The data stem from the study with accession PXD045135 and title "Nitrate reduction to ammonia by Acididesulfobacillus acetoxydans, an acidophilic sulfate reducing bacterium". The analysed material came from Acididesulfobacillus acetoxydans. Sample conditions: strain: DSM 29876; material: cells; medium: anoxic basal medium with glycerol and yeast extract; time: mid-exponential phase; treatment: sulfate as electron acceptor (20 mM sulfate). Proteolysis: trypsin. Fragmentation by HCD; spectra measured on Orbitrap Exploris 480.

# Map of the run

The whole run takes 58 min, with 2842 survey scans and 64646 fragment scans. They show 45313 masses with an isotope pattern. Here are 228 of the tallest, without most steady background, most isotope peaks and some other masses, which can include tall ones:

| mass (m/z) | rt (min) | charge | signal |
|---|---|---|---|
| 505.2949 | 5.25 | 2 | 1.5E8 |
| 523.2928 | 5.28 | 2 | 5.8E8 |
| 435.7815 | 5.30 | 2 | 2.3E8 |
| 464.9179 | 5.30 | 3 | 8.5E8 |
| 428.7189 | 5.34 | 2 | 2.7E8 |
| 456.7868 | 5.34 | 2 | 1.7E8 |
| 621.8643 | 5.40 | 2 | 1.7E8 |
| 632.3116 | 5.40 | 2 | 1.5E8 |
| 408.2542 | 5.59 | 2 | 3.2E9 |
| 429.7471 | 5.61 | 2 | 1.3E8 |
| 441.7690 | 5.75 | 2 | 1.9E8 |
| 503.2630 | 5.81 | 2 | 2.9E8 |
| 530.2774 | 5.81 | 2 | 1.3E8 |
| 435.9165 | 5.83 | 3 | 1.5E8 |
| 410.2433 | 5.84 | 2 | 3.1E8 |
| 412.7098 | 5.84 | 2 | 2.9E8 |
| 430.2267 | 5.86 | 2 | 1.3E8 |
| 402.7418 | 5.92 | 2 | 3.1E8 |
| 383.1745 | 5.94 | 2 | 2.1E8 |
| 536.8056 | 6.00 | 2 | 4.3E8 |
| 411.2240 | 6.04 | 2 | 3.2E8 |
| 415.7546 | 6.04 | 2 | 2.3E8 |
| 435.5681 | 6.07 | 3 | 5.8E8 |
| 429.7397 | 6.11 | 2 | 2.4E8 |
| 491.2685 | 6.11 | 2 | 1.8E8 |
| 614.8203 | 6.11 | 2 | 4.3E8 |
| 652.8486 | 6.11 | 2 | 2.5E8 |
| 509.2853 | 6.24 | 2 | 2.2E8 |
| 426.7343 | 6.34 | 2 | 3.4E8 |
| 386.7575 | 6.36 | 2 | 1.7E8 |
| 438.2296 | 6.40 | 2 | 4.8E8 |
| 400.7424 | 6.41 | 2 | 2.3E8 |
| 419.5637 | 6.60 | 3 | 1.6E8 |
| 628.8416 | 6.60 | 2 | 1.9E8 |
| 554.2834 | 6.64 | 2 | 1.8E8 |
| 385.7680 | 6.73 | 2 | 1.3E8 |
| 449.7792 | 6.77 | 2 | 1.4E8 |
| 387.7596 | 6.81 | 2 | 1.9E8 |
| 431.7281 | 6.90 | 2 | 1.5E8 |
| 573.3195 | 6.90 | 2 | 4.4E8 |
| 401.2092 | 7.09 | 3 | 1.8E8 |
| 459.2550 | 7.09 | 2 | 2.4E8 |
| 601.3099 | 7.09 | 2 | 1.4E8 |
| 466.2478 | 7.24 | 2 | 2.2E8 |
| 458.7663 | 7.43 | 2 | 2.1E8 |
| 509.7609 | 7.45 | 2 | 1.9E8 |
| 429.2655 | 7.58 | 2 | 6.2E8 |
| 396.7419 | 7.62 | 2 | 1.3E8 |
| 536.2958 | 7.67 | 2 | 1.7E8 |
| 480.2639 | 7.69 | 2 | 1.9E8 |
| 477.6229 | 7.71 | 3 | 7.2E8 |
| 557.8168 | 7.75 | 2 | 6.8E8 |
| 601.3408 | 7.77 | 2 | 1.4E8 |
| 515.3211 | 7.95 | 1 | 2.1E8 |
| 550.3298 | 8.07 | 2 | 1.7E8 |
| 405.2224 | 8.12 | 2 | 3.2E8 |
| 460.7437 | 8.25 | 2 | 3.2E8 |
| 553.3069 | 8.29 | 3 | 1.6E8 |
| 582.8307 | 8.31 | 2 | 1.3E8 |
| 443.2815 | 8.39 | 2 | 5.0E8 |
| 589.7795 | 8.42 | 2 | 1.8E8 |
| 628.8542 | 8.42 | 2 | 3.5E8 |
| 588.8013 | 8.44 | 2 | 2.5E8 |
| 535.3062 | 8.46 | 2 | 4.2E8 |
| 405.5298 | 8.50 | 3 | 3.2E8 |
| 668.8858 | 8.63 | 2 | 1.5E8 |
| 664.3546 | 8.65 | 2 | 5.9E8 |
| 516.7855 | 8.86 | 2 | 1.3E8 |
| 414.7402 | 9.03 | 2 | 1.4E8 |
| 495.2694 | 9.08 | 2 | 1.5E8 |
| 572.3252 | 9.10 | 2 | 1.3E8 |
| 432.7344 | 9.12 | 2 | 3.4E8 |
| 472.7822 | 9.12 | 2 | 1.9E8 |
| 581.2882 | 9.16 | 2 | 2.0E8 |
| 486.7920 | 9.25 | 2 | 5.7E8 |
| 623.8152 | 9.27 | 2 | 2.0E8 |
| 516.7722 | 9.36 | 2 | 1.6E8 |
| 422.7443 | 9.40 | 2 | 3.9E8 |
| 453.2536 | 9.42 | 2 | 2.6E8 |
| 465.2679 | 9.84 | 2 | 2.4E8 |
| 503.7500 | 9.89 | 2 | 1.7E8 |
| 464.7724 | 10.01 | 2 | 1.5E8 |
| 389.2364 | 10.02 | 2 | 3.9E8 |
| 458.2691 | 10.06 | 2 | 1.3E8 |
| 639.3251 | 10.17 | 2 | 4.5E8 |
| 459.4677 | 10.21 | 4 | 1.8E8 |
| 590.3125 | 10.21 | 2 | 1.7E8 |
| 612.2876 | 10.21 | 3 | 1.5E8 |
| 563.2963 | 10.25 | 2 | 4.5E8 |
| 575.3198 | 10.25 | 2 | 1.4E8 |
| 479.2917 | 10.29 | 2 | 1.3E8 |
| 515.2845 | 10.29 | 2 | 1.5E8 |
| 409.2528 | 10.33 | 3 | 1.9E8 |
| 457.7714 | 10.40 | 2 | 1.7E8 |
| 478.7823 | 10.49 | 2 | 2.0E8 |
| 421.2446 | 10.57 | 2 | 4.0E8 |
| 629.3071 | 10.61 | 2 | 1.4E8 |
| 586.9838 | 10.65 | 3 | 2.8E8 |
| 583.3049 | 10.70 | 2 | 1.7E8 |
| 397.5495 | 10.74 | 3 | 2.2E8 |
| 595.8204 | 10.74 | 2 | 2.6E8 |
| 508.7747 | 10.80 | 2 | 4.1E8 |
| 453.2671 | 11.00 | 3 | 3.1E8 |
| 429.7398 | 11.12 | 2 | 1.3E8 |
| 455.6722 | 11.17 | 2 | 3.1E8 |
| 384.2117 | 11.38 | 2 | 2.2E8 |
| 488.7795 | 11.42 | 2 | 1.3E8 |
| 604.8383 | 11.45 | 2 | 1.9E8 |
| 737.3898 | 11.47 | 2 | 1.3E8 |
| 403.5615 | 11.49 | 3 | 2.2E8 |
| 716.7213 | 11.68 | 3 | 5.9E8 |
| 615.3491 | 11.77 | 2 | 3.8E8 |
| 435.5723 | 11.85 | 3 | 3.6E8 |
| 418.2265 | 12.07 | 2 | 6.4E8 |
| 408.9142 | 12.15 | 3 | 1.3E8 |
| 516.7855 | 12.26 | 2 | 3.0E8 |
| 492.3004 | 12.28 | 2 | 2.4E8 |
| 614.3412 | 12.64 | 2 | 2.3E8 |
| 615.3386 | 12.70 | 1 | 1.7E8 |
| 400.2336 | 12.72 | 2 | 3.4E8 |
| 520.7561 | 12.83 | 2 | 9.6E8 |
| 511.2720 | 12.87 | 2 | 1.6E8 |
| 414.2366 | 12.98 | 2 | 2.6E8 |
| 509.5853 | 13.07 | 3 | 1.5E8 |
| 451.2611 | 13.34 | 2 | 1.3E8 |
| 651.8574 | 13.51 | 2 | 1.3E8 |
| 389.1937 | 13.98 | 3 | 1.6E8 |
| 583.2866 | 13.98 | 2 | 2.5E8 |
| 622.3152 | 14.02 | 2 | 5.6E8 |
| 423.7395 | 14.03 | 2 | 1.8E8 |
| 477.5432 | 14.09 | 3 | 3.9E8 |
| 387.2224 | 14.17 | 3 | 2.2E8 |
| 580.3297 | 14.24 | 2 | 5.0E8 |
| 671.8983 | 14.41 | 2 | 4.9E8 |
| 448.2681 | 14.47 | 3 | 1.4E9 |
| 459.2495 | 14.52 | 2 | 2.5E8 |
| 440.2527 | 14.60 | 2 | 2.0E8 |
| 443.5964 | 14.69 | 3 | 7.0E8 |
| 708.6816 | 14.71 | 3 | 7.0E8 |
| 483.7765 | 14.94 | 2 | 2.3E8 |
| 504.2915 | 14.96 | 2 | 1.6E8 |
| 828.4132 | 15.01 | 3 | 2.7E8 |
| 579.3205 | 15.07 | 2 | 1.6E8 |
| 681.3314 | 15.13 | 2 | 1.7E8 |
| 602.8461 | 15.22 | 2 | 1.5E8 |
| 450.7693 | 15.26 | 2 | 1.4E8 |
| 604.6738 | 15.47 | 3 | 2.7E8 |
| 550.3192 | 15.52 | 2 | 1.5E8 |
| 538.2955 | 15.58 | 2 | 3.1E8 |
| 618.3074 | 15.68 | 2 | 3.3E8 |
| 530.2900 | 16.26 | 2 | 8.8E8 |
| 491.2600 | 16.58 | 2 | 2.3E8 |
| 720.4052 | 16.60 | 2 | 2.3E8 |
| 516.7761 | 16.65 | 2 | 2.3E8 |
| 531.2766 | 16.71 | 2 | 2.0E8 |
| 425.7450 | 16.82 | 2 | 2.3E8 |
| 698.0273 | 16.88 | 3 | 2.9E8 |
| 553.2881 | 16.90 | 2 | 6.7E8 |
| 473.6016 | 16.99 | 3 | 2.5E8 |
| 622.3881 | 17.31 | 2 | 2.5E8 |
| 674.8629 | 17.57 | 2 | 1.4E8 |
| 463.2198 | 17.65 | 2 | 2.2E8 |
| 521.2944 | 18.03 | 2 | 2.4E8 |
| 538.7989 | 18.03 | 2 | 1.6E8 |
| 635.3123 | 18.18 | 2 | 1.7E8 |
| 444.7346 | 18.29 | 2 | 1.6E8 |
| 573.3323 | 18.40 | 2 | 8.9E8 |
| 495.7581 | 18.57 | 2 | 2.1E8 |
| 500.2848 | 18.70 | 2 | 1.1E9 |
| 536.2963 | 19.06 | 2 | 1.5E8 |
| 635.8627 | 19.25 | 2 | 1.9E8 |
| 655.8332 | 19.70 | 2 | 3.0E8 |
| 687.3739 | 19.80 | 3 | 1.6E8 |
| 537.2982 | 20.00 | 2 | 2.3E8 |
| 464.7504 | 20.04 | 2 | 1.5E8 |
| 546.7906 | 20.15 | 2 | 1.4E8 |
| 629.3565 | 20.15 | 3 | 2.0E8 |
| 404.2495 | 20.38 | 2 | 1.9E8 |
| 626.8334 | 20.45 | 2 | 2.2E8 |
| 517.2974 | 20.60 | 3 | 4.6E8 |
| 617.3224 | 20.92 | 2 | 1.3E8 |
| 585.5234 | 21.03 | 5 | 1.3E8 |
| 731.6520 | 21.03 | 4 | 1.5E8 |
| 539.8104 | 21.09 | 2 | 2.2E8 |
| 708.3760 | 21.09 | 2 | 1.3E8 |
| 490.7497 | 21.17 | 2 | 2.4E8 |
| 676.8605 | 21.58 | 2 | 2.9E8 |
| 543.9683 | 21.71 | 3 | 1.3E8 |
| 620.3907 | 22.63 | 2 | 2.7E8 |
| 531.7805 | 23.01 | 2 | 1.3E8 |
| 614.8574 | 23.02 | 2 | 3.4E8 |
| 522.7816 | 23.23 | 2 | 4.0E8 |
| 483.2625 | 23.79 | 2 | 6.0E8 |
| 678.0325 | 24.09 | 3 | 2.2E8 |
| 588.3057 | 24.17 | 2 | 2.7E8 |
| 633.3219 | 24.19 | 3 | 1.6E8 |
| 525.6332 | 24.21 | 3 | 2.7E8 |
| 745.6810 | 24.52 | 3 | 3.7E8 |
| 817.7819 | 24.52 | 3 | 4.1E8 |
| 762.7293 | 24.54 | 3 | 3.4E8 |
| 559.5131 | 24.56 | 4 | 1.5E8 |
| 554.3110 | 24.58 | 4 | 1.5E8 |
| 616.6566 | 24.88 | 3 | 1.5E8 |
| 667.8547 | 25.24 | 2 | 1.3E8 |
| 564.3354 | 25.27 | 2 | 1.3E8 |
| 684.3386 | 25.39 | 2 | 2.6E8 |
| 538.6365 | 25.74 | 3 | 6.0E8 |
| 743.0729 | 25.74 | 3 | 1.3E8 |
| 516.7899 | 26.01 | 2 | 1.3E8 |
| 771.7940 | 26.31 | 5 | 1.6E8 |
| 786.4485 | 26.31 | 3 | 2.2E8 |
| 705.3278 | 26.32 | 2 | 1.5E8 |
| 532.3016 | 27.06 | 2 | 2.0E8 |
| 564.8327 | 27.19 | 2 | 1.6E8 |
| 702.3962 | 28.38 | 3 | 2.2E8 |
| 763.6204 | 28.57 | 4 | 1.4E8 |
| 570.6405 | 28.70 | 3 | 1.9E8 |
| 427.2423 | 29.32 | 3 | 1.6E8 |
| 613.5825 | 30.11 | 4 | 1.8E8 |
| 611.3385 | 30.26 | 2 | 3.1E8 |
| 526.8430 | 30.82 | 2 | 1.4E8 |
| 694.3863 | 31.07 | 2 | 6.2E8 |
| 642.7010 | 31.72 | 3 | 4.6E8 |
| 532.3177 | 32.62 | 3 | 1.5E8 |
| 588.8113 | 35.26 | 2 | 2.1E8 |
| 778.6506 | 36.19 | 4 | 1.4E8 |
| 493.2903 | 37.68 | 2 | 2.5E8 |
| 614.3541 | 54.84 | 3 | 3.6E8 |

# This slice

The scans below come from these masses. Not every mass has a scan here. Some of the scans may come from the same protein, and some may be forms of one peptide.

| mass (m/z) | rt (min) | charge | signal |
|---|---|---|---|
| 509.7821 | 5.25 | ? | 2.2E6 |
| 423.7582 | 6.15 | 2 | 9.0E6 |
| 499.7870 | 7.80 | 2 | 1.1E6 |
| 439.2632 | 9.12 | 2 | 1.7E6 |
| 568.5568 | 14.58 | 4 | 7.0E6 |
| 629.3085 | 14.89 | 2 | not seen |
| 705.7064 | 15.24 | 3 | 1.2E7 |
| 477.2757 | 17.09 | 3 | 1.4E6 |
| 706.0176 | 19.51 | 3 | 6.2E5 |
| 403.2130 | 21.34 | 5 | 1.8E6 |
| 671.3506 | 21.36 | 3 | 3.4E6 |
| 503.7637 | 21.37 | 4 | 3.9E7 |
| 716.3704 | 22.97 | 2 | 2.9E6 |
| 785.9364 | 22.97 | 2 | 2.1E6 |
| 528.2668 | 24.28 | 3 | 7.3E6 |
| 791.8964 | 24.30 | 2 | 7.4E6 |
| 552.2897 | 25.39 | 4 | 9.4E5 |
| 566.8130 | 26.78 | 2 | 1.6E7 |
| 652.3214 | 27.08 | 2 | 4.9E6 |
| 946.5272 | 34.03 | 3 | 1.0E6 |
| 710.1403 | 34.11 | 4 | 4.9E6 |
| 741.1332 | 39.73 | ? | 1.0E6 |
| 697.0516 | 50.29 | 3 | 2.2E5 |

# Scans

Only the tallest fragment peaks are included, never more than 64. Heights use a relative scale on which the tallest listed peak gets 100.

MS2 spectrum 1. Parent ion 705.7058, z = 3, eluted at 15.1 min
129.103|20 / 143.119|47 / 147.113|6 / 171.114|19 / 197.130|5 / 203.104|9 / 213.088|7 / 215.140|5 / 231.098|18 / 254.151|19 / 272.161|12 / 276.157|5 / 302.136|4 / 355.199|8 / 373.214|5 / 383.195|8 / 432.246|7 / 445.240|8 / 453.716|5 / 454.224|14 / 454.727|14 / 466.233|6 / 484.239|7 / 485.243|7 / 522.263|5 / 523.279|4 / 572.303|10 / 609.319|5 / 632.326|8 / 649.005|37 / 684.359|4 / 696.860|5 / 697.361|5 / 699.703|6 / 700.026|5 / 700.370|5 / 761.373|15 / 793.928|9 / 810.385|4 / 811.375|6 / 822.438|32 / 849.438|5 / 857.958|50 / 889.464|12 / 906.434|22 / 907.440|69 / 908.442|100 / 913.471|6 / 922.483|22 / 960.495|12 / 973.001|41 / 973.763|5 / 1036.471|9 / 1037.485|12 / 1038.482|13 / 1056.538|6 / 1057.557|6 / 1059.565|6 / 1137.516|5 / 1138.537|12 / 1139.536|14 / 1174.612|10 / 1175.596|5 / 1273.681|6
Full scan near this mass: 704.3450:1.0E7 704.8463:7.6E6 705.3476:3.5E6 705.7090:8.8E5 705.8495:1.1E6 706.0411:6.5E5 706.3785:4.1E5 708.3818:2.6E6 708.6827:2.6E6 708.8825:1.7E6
Explained peaks: 147.11 [y1], 276.16 [y2], 432.25 [y4], 632.33 [y6], 761.37 [y7], 889.46 [y8], 445.24 [y8^2], 960.50 [y9], 1059.57 [y10], 1174.61 [y11], 1273.68 [y12], 793.93 [y15^2], 822.44 [y16^2], 857.96 [y17^2], 922.48 [y18^2], 973.00 [y19^2], 649.01 [y19^3], 171.11 [b2], 272.16 [b3], 1056.54 [b11], 129.10 [y1-H2O], 849.44 [y17-NH3^2], 913.47 [y18-H2O^2], 254.15 [b3-H2O], 383.20 [b4-H2O], 454.22 [b5-H2O], 143.12 [a2], 699.70 [precursor-H2O^3], 700.03 [precursor-NH3^3], 197.13 [internal-IT-H2O], 203.10 [internal-TE-CO], 213.09 [internal-TE-H2O], 215.14 [internal-IT], 231.10 [internal-TE], 302.14 [internal-TEA]
Sequences that fit:
  GITEAGGQKVDVAKEAEGVEK 99%
Source protein: UDP-N-acetylmuramoylalanine--D-glutamate ligase (murD, A0A8S0X6Y9)

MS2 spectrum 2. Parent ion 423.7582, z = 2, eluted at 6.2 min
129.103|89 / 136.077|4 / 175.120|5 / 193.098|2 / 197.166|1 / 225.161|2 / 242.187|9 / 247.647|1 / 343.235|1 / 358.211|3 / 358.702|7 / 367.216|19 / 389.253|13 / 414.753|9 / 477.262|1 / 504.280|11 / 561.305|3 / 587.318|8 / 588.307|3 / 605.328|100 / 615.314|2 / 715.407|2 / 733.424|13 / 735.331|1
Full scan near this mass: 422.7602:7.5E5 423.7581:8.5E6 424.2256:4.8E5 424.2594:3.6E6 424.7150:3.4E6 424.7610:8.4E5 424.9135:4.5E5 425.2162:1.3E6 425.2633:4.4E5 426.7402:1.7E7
Explained peaks: 175.12 [y1], 389.25 [y3], 504.28 [y4], 605.33 [y5], 733.42 [y6], 367.22 [y6^2], 242.19 [b2], 343.24 [b3], 587.32 [y5-H2O], 588.31 [y5-NH3], 715.41 [y6-H2O], 358.21 [y6-H2O^2], 358.70 [y6-NH3^2], 225.16 [b2-NH3], 414.75 [precursor-H2O^2]
Sequences that fit:
  LKTDTLR 99%
Source protein: Predicted metal-binding protein (DEACI_0861, A0A8S0W6X1)

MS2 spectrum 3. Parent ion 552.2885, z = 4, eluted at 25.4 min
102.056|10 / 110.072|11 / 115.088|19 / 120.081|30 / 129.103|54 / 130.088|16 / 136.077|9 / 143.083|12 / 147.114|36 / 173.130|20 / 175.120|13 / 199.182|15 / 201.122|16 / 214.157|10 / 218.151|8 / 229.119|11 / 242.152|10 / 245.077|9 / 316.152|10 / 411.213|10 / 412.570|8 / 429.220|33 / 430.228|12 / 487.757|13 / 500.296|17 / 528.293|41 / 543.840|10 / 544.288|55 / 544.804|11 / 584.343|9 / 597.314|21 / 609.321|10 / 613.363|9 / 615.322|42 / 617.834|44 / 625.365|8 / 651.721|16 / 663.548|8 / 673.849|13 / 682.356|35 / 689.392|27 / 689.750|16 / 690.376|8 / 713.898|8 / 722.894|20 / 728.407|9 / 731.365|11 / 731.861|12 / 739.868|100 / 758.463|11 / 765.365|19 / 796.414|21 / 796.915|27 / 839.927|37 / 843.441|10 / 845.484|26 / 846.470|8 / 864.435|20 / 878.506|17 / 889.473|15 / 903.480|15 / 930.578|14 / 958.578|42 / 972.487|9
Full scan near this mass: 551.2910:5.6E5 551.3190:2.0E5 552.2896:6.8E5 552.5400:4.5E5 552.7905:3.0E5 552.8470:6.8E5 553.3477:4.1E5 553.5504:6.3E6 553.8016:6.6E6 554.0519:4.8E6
Explained peaks: 175.12 [y1], 487.76 [y7^2], 617.83 [y9^2], 682.36 [y10^2], 739.87 [y11^2], 796.41 [y12^2], 839.93 [y13^2], 889.47 [y14^2], 136.08 [b2^2], 429.22 [b4], 528.29 [b5], 615.32 [b6], 728.41 [b7], 843.44 [b8], 972.49 [b9], 609.32 [y9-NH3^2], 673.85 [y10-NH3^2], 731.37 [y11-NH3^2], 411.21 [b4-H2O], 597.31 [b6-H2O], 500.30 [a5], 173.13 [internal-SL-CO], 201.12 [internal-SL], 214.16 [internal-LQ-CO], 229.12 [internal-LD], 242.15 [internal-LQ], 245.08 [internal-DE], 316.15 [internal-SLD], 102.06 [Imm-E], 120.08 [Imm-F], 731.86 [y11-NH3^2 M+1], 796.92 [y12^2 M+1]
Sequences that fit:
  RNASVSLDEFLQKEEERR 99%
Source protein: Serine--tRNA ligase (serS, A0A8S0W1T1)

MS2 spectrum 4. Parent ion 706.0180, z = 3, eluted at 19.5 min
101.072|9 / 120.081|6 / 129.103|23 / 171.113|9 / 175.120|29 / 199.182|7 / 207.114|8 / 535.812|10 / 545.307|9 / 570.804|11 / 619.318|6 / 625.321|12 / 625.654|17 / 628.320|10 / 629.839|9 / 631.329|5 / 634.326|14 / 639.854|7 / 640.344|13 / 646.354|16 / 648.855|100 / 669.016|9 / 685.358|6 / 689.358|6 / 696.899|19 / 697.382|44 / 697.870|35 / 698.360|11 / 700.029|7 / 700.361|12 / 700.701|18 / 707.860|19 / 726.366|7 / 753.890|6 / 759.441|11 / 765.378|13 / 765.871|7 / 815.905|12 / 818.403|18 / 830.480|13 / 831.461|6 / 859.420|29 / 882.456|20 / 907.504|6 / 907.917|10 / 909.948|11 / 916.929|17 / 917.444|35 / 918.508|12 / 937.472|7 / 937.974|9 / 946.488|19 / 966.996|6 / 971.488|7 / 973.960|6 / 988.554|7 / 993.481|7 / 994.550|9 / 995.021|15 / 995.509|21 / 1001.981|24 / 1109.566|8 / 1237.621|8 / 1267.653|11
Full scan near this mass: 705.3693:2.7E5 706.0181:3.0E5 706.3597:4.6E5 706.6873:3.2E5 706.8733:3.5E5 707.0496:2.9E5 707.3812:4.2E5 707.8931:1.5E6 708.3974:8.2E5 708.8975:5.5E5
Explained peaks: 175.12 [y1], 907.50 [y8], 994.55 [y9], 1109.57 [y10], 1267.65 [y12], 634.33 [y12^2], 707.86 [y13^2], 765.38 [y14^2], 815.91 [y15^2], 859.42 [y16^2], 916.93 [y17^2], 1001.98 [y19^2], 171.11 [b2], 625.32 [y12-H2O^2], 907.92 [y17-H2O^2], 993.48 [y19-NH3^2], 120.08 [Imm-F]
Sequences that fit:
  IGIDSTDFGTDSGTNFKGKR 99%
Source protein: UDP-N-acetylmuramoylalanine--D-glutamate ligase (murD, A0A8S0X6Y9)

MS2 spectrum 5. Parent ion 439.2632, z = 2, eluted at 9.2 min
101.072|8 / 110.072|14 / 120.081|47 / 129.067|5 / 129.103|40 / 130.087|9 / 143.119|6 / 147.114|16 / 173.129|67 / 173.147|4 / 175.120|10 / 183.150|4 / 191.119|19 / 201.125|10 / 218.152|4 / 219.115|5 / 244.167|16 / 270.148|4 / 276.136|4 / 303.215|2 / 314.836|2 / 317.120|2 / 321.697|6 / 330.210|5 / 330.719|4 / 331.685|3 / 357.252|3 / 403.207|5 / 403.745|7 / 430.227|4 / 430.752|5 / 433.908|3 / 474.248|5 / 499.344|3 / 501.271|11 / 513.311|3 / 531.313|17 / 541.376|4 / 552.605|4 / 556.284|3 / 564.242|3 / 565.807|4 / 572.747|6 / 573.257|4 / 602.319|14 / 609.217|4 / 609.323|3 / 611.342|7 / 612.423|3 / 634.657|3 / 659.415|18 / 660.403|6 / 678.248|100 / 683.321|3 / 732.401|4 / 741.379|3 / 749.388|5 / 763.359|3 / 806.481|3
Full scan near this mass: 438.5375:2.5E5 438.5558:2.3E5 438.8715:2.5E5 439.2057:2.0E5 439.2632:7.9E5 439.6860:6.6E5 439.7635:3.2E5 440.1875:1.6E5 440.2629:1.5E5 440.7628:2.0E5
Explained peaks: 147.11 [y1], 218.15 [y2], 531.31 [y5], 659.42 [y6], 330.21 [y6^2], 806.48 [y7], 403.75 [y7^2], 219.12 [b2], 129.10 [y1-H2O], 130.09 [y1-NH3], 201.13 [y2-NH3], 513.31 [y5-H2O], 321.70 [y6-NH3^2], 191.12 [a2], 430.75 [precursor-NH3^2], 120.08 [Imm-F]
Sequences that fit:
  AFKAELAK 98%
Source protein: Uncharacterized protein (DEACI_0265, A0A8S0W695)
Apparently also in the isolation window: GAFTGAEPK [z=2] - 129.07 [b2], 244.17 [y2], 276.14 [b3], 501.27 [y5], 602.32 [y6], 749.39 [y7]

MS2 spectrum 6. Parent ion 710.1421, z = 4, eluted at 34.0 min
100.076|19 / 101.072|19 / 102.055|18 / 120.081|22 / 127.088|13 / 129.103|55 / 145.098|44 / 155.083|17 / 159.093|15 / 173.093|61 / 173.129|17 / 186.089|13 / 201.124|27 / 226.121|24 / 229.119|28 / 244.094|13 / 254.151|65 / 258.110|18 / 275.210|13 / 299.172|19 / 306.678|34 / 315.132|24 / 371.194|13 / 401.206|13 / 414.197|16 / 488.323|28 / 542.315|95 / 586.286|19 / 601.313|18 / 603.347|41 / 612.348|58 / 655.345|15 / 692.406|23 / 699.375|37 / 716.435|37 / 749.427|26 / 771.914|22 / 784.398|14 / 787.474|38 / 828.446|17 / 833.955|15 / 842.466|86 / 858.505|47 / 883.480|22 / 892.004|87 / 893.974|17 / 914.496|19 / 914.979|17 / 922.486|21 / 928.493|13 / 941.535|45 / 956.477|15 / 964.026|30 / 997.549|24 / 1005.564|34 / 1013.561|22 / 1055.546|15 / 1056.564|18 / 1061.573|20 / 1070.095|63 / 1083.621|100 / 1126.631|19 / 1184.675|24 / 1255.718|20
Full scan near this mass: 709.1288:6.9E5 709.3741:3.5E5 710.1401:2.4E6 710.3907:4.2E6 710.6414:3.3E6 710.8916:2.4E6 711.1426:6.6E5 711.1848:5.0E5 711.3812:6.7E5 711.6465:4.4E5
Explained peaks: 612.35 [y6], 306.68 [y6^2], 699.38 [y7], 914.50 [b16^2], 964.03 [b17^2], 1013.56 [b18^2], 1070.10 [b19^2], 858.51 [y16-H2O^2], 102.06 [Imm-E], 120.08 [Imm-F]
Sequences that fit:
  MFLGKTPDLTEVRPELVVLSPGVSPR 60%
  none of these 40%
Source protein: UDP-N-acetylmuramoylalanine--D-glutamate ligase (murD, A0A8S0X6Y9), if the peptide is right

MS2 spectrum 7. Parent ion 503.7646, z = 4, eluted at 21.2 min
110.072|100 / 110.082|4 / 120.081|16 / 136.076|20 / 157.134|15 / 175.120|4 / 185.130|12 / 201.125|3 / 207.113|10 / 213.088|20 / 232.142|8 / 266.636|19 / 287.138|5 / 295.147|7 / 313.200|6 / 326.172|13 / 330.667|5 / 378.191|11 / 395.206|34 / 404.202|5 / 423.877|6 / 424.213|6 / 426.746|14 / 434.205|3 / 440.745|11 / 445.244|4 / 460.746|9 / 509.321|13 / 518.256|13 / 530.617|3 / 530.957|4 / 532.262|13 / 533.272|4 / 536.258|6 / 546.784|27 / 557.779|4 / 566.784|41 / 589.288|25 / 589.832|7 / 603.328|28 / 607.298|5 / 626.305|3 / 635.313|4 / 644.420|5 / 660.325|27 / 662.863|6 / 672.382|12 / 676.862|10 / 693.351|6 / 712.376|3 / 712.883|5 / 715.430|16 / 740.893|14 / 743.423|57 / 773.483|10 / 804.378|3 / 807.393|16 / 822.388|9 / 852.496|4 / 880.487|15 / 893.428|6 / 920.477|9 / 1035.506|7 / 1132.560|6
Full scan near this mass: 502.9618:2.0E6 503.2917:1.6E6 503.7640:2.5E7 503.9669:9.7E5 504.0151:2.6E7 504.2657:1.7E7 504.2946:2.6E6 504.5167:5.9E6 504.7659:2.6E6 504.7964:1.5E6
Explained peaks: 175.12 [y1], 232.14 [y2], 395.21 [y3], 532.26 [y4], 266.64 [y4^2], 589.29 [y5], 295.15 [y5^2], 660.33 [y6], 330.67 [y6^2], 807.39 [y7], 404.20 [y7^2], 920.48 [y8], 460.75 [y8^2], 1035.51 [y9], 518.26 [y9^2], 1132.56 [y10], 566.78 [y10^2], 378.19 [y10^3], 635.31 [y11^2], 423.88 [y11^3], 313.20 [b3], 509.32 [b5], 672.38 [b6], 743.42 [b7], 880.49 [b8], 440.75 [b8^2], 546.78 [b10^2], 603.33 [b11^2], 676.86 [b12^2], 712.38 [b13^2], 740.89 [b14^2], 557.78 [y10-H2O^2], 626.31 [y11-H2O^2], 715.43 [a7], 213.09 [internal-PD], 326.17 [internal-PDL], 110.07 [Imm-H], 120.08 [Imm-F], 136.08 [Imm-Y], 424.21 [y11^3 M+1], 712.88 [b13^2 M+1]
Sequences that fit:
  GRVPVYAHPDLFAGHYGR 99%
Source protein: Metallo-beta-lactamase super protein (DEACI_0683, A0A8S0WLJ8)

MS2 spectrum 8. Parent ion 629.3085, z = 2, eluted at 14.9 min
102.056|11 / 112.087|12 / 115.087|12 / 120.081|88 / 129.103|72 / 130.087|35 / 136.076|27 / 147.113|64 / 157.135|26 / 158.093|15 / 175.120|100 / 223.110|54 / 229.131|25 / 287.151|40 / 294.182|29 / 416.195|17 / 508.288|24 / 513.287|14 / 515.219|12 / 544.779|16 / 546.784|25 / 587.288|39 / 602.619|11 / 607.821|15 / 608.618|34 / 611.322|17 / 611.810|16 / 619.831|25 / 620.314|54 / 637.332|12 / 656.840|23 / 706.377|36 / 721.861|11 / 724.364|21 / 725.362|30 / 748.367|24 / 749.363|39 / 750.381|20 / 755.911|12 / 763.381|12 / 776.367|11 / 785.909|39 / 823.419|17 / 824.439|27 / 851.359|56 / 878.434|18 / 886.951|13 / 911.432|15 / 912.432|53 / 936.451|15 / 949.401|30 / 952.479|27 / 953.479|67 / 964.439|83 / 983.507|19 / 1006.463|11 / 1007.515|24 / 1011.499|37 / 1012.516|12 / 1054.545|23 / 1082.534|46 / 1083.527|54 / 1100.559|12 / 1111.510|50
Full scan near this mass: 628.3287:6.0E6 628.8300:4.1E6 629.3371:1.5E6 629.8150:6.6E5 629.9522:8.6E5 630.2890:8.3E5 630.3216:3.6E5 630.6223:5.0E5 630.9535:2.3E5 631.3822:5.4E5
Explained peaks: 147.11 [y1], 294.18 [y2], 1007.52 [y8], 851.36 [b7], 964.44 [b8], 1111.51 [b9], 129.10 [y1-H2O], 130.09 [y1-NH3], 223.11 [a2], 936.45 [a8], 102.06 [Imm-E], 112.09 [Imm-R-NH3], 120.08 [Imm-F], 136.08 [Imm-Y]
Sequences that fit:
  SYEERGELFK 90%
Source protein: UDP-N-acetylmuramoylalanine--D-glutamate ligase (murD, A0A8S0X6Y9)
Apparently also in the isolation window: FREVSEYVAR [z=2] - 175.12 [y1], 508.29 [y4], 637.33 [y5], 724.36 [y6], 748.37 [b6], 911.43 [b7], 952.48 [y8]

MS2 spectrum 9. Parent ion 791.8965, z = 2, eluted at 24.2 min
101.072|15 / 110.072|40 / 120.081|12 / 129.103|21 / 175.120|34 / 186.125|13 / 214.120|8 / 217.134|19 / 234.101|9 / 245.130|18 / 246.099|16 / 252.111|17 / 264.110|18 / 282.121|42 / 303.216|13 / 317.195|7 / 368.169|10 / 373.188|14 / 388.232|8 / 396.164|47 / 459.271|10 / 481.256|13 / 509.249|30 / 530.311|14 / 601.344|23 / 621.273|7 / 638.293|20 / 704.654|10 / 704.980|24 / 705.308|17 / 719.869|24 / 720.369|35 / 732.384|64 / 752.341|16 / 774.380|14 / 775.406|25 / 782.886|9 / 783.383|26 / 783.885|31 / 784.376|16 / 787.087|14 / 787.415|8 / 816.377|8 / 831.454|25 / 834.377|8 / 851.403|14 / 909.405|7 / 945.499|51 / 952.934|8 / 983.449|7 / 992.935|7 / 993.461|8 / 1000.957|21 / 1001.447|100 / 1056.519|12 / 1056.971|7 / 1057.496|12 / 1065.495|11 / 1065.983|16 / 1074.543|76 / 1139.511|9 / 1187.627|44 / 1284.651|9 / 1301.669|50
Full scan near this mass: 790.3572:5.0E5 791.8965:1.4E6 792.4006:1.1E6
Explained peaks: 175.12 [y1], 317.20 [y3], 388.23 [y4], 459.27 [y5], 530.31 [y6], 601.34 [y7], 732.38 [y8], 831.45 [y9], 945.50 [y10], 1074.54 [y11], 1187.63 [y12], 1301.67 [y13], 719.87 [y14^2], 282.12 [b3], 396.16 [b4], 509.25 [b5], 638.29 [b6], 752.34 [b7], 851.40 [b8], 1284.65 [y13-NH3], 264.11 [b3-H2O], 834.38 [b8-NH3], 368.17 [a4], 481.26 [a5], 782.89 [precursor-H2O^2], 783.38 [precursor-NH3^2], 186.13 [internal-NV-CO], 214.12 [internal-NV], 252.11 [internal-HN], 110.07 [Imm-H], 720.37 [y14^2 M+1], 783.89 [precursor-NH3^2 M+1]
Sequences that fit:
  GSHNLENVMAAAAAAR 99%
Source protein: UDP-N-acetylmuramoylalanine--D-glutamate ligase (murD, A0A8S0X6Y9)

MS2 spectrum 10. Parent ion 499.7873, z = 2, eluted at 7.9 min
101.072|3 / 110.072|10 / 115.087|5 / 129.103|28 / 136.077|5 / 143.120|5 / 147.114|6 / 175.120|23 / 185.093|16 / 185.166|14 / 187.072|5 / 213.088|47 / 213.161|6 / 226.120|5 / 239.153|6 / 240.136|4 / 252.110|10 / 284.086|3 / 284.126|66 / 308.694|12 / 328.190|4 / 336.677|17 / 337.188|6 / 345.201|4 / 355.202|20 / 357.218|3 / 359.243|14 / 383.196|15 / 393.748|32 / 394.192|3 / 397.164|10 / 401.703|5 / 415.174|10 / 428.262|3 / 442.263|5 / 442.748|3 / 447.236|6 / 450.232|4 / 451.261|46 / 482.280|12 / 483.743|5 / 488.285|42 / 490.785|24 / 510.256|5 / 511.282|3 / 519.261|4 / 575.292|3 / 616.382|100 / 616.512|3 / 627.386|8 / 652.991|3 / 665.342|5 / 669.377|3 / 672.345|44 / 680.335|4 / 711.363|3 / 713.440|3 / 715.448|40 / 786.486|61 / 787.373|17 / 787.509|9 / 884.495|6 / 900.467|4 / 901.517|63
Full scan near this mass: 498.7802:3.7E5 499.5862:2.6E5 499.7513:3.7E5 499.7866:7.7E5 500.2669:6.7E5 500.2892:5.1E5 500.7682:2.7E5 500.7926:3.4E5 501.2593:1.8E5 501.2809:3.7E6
Explained peaks: 175.12 [y1], 359.24 [y3], 488.29 [y4], 616.38 [y5], 308.69 [y5^2], 715.45 [y6], 786.49 [y7], 393.75 [y7^2], 901.52 [y8], 451.26 [y8^2], 213.09 [b2], 284.13 [b3], 383.20 [b4], 711.36 [b7], 884.50 [y8-NH3], 442.75 [y8-NH3^2], 185.09 [a2], 355.20 [a4], 490.79 [precursor-H2O^2], 187.07 [internal-DA], 357.22 [internal-VKE]
Sequences that fit:
  PDAVKEALR 99%
Source protein: Serine--tRNA ligase (serS, A0A8S0W1T1)

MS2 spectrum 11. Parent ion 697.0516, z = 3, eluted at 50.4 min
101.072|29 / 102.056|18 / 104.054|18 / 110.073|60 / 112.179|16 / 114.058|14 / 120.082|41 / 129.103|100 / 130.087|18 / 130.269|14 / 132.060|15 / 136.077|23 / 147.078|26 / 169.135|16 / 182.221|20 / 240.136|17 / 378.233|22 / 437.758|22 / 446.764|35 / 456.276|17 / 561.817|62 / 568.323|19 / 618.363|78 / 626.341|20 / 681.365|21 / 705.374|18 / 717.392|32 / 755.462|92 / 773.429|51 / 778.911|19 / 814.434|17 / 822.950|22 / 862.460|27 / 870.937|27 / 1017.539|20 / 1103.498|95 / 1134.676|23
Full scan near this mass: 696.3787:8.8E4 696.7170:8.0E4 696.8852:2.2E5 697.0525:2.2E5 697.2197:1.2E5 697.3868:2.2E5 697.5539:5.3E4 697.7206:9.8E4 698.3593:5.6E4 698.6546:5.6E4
Explained peaks: 456.28 [b4], 755.46 [b7], 378.23 [b7^2], 446.76 [b8^2], 129.10 [y1-H2O], 130.09 [y1-NH3], 437.76 [b8-H2O^2], 110.07 [Imm-H], 136.08 [Imm-Y]
Sequences that fit:
  IDKVVLSHGHYDHTGGLLK 60%
  none of these 40%
Source protein: Metallo-beta-lactamase super protein (DEACI_0683, A0A8S0WLJ8), if the peptide is right

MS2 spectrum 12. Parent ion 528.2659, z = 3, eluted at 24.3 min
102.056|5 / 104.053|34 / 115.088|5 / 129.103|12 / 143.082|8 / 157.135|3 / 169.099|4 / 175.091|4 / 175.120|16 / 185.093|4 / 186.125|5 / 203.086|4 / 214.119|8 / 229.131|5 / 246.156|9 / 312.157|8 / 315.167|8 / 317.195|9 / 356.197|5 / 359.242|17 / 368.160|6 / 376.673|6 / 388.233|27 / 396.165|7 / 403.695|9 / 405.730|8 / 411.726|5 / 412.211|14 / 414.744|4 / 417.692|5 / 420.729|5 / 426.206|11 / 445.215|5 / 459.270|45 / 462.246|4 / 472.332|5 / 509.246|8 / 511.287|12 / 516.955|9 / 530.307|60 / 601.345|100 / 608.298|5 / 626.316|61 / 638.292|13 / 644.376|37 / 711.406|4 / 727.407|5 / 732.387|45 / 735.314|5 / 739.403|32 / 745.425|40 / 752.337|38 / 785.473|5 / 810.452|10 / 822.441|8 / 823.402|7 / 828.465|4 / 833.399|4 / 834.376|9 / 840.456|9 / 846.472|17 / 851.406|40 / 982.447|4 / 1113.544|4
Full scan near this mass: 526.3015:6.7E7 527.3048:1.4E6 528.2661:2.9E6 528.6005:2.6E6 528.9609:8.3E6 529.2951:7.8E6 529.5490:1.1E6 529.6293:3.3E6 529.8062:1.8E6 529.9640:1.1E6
Same neutral mass as scan 9, in a different charge state and at about the same time. Recurring here: that scan's b8, y1, y3, y4, y5, y6, y7 and y8.
Explained peaks: 175.12 [y1], 246.16 [y2], 317.20 [y3], 388.23 [y4], 459.27 [y5], 530.31 [y6], 601.35 [y7], 732.39 [y8], 396.17 [b4], 509.25 [b5], 638.29 [b6], 752.34 [b7], 376.67 [b7^2], 851.41 [b8], 426.21 [b8^2], 982.45 [b9], 229.13 [y2-NH3], 735.31 [b7-NH3], 368.16 [b7-NH3^2], 833.40 [b8-H2O], 834.38 [b8-NH3], 417.69 [b8-NH3^2], 115.09 [internal-AA-CO], 143.08 [internal-AA], 175.09 [internal-MA-CO], 203.09 [internal-MA], 214.12 [internal-NV], 102.06 [Imm-E], 104.05 [Imm-M]
Sequences that fit:
  GSHNLENVMAAAAAAR 99%
Source protein: UDP-N-acetylmuramoylalanine--D-glutamate ligase (murD, A0A8S0X6Y9)
Apparently also in the isolation window: KGEPVDITTDGLLAR [z=3] - 186.13 [b2], 315.17 [b3], 359.24 [y3], 511.29 [b5], 626.32 [b6], 644.38 [y6], 739.40 [b7], 745.43 [y7], 840.46 [b8], 846.47 [y8], 1113.54 [b11]

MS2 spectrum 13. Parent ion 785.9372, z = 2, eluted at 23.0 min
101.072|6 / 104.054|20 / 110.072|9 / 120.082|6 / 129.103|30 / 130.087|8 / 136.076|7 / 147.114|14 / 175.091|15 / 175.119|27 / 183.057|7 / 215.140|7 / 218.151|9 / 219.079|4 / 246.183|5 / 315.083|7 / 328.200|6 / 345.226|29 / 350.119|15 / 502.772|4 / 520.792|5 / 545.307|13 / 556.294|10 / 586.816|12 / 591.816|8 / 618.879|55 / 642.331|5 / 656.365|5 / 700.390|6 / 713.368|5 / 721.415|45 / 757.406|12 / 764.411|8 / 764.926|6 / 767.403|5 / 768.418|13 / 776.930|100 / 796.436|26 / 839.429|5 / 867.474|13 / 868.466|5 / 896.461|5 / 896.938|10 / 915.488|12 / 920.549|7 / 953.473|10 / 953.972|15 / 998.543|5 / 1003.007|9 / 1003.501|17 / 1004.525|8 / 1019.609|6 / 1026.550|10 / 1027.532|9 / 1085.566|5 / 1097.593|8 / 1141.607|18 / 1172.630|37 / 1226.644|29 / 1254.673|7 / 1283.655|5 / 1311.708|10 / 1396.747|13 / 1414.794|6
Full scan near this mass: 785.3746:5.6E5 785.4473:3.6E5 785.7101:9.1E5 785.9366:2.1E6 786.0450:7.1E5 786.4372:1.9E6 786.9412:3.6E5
Explained peaks: 175.12 [y1], 345.23 [y3], 545.31 [y5], 915.49 [y8], 721.42 [y13^2], 656.37 [b6], 1026.55 [b9], 1097.59 [b10], 1226.64 [b11], 1283.66 [b12], 642.33 [b12^2], 1396.75 [b13], 328.20 [y3-NH3], 1141.61 [y10-NH3], 1254.67 [y11-NH3], 1311.71 [y12-NH3], 767.40 [b7-H2O], 896.46 [b8-NH3], 215.14 [a2], 776.93 [precursor-H2O^2], 101.07 [Imm-Q]
Sequences that fit:
  ELGLSREQIAEGLR 99%
Source protein: UDP-N-acetylmuramoylalanine--D-glutamate ligase (murD, A0A8S0X6Y9)

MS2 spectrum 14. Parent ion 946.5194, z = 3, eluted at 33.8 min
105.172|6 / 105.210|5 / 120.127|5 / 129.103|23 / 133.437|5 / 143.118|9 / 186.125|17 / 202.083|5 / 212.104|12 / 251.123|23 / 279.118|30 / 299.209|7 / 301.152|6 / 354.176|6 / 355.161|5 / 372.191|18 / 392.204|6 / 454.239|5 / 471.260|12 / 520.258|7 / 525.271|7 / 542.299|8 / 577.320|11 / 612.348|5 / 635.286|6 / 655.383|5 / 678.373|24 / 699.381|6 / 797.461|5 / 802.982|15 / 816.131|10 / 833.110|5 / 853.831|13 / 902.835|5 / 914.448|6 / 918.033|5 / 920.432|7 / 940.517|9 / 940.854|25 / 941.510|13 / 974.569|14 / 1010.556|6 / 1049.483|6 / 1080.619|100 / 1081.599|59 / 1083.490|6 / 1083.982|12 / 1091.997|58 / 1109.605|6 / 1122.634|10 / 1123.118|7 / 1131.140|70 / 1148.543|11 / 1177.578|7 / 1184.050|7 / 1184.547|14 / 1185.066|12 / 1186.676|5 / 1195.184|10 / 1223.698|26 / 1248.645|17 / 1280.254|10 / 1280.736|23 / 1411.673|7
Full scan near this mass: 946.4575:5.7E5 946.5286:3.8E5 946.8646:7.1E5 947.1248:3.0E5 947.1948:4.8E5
Explained peaks: 612.35 [y6], 699.38 [y7], 802.98 [y15^2], 918.03 [y17^2], 974.57 [y18^2], 1080.62 [y20^2], 1131.14 [y21^2], 1195.18 [y22^2], 1223.70 [y23^2], 816.13 [y23^3], 1280.25 [y24^2], 853.83 [y24^3], 279.12 [b2], 392.20 [b3], 577.32 [b5], 678.37 [b6], 1122.63 [y21-NH3^2], 1186.68 [y22-NH3^2], 251.12 [a2], 940.52 [precursor-H2O^3], 940.85 [precursor-NH3^3], 186.13 [internal-GK], 299.21 [internal-LGK]
Sequences that fit:
  MFLGKTPDLTEVRPELVVLSPGVSPR 90%
Source protein: UDP-N-acetylmuramoylalanine--D-glutamate ligase (murD, A0A8S0X6Y9)
Apparently also in the isolation window: AVSNVAIPSEDDVEYAKEWVDMNQK [z=3] - 372.19 [b4], 471.26 [b5], 520.26 [y4], 542.30 [b6], 635.29 [y5], 655.38 [b7], 920.43 [y7], 1049.48 [y8], 1177.58 [y9], 1411.67 [y11]

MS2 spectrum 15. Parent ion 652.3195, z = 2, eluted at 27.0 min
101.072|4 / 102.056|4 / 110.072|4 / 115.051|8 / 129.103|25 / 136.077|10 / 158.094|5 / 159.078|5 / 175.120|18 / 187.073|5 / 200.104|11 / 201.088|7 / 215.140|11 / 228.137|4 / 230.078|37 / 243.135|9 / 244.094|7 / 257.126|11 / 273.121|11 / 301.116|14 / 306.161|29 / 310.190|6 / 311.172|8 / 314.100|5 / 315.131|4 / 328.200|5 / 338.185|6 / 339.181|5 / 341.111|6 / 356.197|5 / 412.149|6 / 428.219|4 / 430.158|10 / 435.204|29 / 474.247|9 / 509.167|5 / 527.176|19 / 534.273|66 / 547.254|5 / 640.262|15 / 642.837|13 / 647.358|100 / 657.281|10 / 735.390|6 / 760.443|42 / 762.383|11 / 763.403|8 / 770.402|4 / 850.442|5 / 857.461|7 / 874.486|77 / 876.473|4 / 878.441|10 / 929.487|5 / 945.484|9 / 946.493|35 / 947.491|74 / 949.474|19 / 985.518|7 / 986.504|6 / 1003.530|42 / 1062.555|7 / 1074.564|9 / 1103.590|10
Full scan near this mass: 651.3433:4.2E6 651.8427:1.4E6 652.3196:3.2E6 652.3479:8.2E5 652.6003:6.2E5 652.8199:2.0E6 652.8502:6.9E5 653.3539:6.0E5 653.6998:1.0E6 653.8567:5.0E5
Explained peaks: 175.12 [y1], 306.16 [y2], 435.20 [y3], 534.27 [y4], 647.36 [y5], 760.44 [y6], 874.49 [y7], 1003.53 [y8], 1074.56 [y9], 115.05 [b2], 230.08 [b3], 301.12 [b4], 430.16 [b5], 657.28 [b7], 158.09 [y1-NH3], 857.46 [y7-NH3], 985.52 [y8-H2O], 986.50 [y8-NH3], 412.15 [b5-H2O], 527.18 [b6-NH3], 640.26 [b7-NH3], 273.12 [a4], 159.08 [internal-DA-CO], 187.07 [internal-DA], 201.09 [internal-AE], 228.14 [internal-NL], 244.09 [internal-EN], 315.13 [internal-AEN], 428.22 [internal-AENL], 102.06 [Imm-E]
Sequences that fit:
  GGDAENLIVEMR 99%
Source protein: Serine--tRNA ligase (serS, A0A8S0W1T1)

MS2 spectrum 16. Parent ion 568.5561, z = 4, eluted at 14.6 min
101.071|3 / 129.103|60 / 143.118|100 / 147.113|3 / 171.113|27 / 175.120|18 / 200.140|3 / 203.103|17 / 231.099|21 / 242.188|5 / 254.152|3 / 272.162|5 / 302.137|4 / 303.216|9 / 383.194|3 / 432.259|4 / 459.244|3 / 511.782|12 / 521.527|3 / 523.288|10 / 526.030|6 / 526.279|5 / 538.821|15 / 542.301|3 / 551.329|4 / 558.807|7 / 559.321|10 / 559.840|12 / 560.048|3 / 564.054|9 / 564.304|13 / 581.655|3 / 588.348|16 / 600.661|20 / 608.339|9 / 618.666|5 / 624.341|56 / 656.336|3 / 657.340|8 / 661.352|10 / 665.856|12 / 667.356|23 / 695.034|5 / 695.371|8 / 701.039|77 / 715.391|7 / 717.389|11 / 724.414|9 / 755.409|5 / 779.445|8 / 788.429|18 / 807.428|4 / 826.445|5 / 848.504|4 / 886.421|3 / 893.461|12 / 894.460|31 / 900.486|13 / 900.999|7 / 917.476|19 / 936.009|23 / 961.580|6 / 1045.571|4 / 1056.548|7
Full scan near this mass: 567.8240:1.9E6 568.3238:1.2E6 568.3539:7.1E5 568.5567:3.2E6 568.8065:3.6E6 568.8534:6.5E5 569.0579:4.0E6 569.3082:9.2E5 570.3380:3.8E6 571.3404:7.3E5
Against scan 1, this peptide measures about 156.10 Da heavier. The peaks in common include that scan's b2, b3 and b11. Moved by the same mass: that scan's y1 to 303.22 (y2 here), y2 to 432.26 (y3 here), y4 to 588.35 (y5 here), y6 to 788.43 (y7 here), y7 to 917.48 (y8 here).
Explained peaks: 175.12 [y1], 303.22 [y2], 432.26 [y3], 588.35 [y5], 717.39 [y6], 788.43 [y7], 917.48 [y8], 459.24 [y8^2], 1045.57 [y9], 523.29 [y9^2], 558.81 [y10^2], 608.34 [y11^2], 665.86 [y12^2], 715.39 [y13^2], 779.45 [y14^2], 581.66 [y16^3], 900.49 [y17^2], 600.66 [y17^3], 936.01 [y18^2], 624.34 [y18^3], 667.36 [y19^3], 701.04 [y20^3], 526.03 [y20^4], 171.11 [b2], 272.16 [b3], 1056.55 [b11], 657.34 [y12-NH3^2], 254.15 [b3-H2O], 383.19 [b4-H2O], 143.12 [a2], 564.05 [precursor-H2O^4], 564.30 [precursor-NH3^4], 200.14 [internal-AK], 203.10 [internal-TE-CO], 231.10 [internal-TE], 302.14 [internal-TEA], 101.07 [Imm-Q], 526.28 [y20^4 M+1]
Sequences that fit:
  GITEAGGQKVDVAKEAEGVEKR 99%
Source protein: UDP-N-acetylmuramoylalanine--D-glutamate ligase (murD, A0A8S0X6Y9)

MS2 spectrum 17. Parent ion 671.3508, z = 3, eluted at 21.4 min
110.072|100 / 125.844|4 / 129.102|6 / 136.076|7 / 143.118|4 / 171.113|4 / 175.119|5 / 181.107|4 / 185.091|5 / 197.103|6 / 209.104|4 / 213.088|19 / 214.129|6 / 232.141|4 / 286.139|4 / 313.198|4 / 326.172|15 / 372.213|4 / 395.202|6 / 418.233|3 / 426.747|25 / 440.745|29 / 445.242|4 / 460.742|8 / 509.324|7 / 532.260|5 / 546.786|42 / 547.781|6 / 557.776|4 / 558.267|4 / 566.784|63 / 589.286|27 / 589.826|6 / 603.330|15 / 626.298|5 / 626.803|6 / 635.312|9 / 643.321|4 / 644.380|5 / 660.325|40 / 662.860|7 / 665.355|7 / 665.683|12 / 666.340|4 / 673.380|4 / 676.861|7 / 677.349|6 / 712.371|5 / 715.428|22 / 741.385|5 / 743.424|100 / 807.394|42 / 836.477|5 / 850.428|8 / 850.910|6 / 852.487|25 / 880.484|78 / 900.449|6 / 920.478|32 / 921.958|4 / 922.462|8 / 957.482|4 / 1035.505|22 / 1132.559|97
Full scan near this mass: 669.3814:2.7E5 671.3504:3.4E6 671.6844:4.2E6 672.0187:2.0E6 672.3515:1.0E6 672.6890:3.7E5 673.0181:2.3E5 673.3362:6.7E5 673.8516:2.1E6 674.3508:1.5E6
Same neutral mass as scan 7, at another charge and at about the same time. Recurring here: that scan's y6, y7, y8, y8^2, y9, y10, y10^2 and y11^2.
Explained peaks: 175.12 [y1], 232.14 [y2], 395.20 [y3], 532.26 [y4], 589.29 [y5], 660.33 [y6], 807.39 [y7], 920.48 [y8], 460.74 [y8^2], 1035.51 [y9], 1132.56 [y10], 566.78 [y10^2], 635.31 [y11^2], 850.43 [y15^2], 214.13 [b2], 313.20 [b3], 509.32 [b5], 743.42 [b7], 372.21 [b7^2], 880.48 [b8], 440.75 [b8^2], 546.79 [b10^2], 603.33 [b11^2], 676.86 [b12^2], 557.78 [y10-H2O^2], 558.27 [y10-NH3^2], 626.80 [y11-NH3^2], 197.10 [b2-NH3], 715.43 [a7], 852.49 [a8], 665.36 [precursor-H2O^3], 181.11 [internal-AH-CO], 185.09 [internal-PD-CO], 209.10 [internal-AH], 213.09 [internal-PD], 326.17 [internal-PDL], 110.07 [Imm-H], 136.08 [Imm-Y], 665.68 [precursor-H2O^3 M+1]
Sequences that fit:
  GRVPVYAHPDLFAGHYGR 99%
Source protein: Metallo-beta-lactamase super protein (DEACI_0683, A0A8S0WLJ8)

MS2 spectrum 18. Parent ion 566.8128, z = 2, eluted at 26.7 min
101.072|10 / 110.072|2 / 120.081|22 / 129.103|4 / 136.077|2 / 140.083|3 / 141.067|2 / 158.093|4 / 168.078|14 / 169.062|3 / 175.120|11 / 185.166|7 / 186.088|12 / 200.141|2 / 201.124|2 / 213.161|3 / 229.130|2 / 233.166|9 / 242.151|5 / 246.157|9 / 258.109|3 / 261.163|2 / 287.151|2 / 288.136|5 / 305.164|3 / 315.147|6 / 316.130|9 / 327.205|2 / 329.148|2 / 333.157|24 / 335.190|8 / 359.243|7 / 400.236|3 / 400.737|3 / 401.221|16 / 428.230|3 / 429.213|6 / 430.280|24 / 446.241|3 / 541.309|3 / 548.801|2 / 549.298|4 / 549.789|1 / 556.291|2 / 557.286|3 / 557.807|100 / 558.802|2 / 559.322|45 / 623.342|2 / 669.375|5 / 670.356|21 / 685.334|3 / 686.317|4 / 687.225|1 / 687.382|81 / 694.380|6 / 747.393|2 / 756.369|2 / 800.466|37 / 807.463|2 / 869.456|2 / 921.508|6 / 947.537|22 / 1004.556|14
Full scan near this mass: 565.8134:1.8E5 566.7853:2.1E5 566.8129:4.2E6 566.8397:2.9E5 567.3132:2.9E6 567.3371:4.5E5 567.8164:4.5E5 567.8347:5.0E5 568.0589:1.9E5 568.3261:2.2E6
Explained peaks: 175.12 [y1], 246.16 [y2], 359.24 [y3], 430.28 [y4], 559.32 [y5], 687.38 [y6], 800.47 [y7], 400.74 [y7^2], 947.54 [y8], 1004.56 [y9], 186.09 [b2], 333.16 [b3], 446.24 [b4], 229.13 [y2-NH3], 541.31 [y5-H2O], 669.38 [y6-H2O], 670.36 [y6-NH3], 335.19 [y6-H2O^2], 168.08 [b2-H2O], 169.06 [b2-NH3], 315.15 [b3-H2O], 316.13 [b3-NH3], 428.23 [b4-H2O], 429.21 [b4-NH3], 556.29 [b5-H2O], 685.33 [b6-H2O], 686.32 [b6-NH3], 756.37 [b7-H2O], 869.46 [b8-H2O], 101.07 [a1], 158.09 [a2], 305.16 [a3], 557.81 [precursor-H2O^2], 233.17 [internal-FI-CO], 242.15 [internal-IQ], 258.11 [internal-QE], 261.16 [internal-FI], 329.15 [internal-QEA], 120.08 [Imm-F]
Sequences that fit:
  QGFIQEALAR 99%
Source protein: UDP-N-acetylmuramoylalanine--D-glutamate ligase (murD, A0A8S0X6Y9)
Apparently also in the isolation window: LVNIAIEAYK [z=2] - 213.16 [b2], 327.21 [b3], 623.34 [y5], 694.38 [y6], 807.46 [y7], 921.51 [y8]

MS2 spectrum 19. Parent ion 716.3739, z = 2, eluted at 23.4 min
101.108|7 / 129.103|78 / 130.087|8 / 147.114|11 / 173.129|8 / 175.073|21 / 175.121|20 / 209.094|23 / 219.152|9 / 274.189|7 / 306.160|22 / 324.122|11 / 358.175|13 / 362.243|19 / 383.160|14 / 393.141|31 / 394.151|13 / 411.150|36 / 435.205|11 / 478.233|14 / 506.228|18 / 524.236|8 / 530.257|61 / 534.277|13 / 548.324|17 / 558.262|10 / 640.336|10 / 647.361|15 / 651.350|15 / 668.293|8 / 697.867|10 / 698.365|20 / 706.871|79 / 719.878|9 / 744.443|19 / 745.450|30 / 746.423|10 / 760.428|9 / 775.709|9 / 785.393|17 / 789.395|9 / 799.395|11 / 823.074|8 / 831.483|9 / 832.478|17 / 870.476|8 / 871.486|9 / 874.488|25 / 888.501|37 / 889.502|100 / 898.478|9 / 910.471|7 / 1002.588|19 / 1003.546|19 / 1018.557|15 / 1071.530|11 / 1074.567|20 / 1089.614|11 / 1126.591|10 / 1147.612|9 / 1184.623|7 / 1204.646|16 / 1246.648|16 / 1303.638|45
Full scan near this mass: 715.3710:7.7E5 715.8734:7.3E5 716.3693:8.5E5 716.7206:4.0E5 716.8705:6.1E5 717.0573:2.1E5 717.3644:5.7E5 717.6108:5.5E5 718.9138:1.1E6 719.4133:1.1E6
Compared with scan 15, the neutral mass is about 128.11 Da heavier. The peaks in common include scan 15's y2, y3, y4, y5, y6, y7, y8 and y9. Shifted by that mass: scan 15's b5 to 558.26 (b6 here), b7 to 785.39 (b8 here).
Explained peaks: 175.12 [y1], 306.16 [y2], 435.21 [y3], 534.28 [y4], 647.36 [y5], 760.43 [y6], 874.49 [y7], 1003.55 [y8], 1074.57 [y9], 1303.64 [y12], 358.18 [b4], 558.26 [b6], 785.39 [b8], 898.48 [b9], 1126.59 [b11], 101.11 [a1], 870.48 [a9], 871.49 [a9 M+1]
Sequences that fit:
  KGGDAENLIVEMR 99%
Source protein: Serine--tRNA ligase (serS, A0A8S0W1T1)

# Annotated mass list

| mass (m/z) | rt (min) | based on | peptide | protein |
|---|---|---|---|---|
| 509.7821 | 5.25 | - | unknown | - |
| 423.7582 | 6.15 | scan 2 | LKTDTLR | Predicted metal-binding protein (A0A8S0W6X1) |
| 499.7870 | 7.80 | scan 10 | PDAVKEALR | serS |
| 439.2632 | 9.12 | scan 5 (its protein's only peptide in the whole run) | AFKAELAK | Uncharacterized protein (A0A8S0W695) (rests on one peptide) |
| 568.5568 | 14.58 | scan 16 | GITEAGGQKVDVAKEAEGVEKR | murD |
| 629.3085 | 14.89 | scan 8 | SYEERGELFK | murD |
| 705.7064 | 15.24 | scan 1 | GITEAGGQKVDVAKEAEGVEK | murD |
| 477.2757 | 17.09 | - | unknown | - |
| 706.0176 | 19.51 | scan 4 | IGIDSTDFGTDSGTNFKGKR | murD |
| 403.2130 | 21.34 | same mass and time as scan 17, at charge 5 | GRVPVYAHPDLFAGHYGR | Metallo-beta-lactamase super protein (A0A8S0WLJ8) |
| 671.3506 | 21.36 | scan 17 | GRVPVYAHPDLFAGHYGR | Metallo-beta-lactamase super protein (A0A8S0WLJ8) |
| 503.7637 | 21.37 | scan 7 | GRVPVYAHPDLFAGHYGR | Metallo-beta-lactamase super protein (A0A8S0WLJ8) |
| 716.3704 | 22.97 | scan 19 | KGGDAENLIVEMR | serS |
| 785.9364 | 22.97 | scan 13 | ELGLSREQIAEGLR | murD |
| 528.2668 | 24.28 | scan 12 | GSHNLENVMAAAAAAR | murD |
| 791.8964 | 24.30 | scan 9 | GSHNLENVMAAAAAAR | murD |
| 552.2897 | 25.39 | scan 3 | RNASVSLDEFLQKEEERR | serS |
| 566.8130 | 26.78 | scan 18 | QGFIQEALAR | murD |
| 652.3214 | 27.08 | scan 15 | GGDAENLIVEMR | serS |
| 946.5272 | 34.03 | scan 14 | MFLGKTPDLTEVRPELVVLSPGVSPR | murD |
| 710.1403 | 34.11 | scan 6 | MFLGKTPDLTEVRPELVVLSPGVSPR (uncertain) | murD, if the peptide is right |
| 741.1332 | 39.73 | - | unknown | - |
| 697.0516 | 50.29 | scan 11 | IDKVVLSHGHYDHTGGLLK (uncertain) | Metallo-beta-lactamase super protein (A0A8S0WLJ8), if the peptide is right |

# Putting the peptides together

- Scans 1, 4, 8, 9, 12, 13, 14, 16 and 18: 8 peptides of UDP-N-acetylmuramoylalanine--D-glutamate ligase (murD, A0A8S0X6Y9). These scans cover residues 2-21, 69-104, 290-319, 448-457 and 473-494 of its 515 residues. Scan 6 may belong here too.
- Scans 3, 10, 15 and 19: 4 peptides of Serine--tRNA ligase (serS, A0A8S0W1T1). These scans cover residues 11-19, 21-38 and 64-76 of its 421 residues.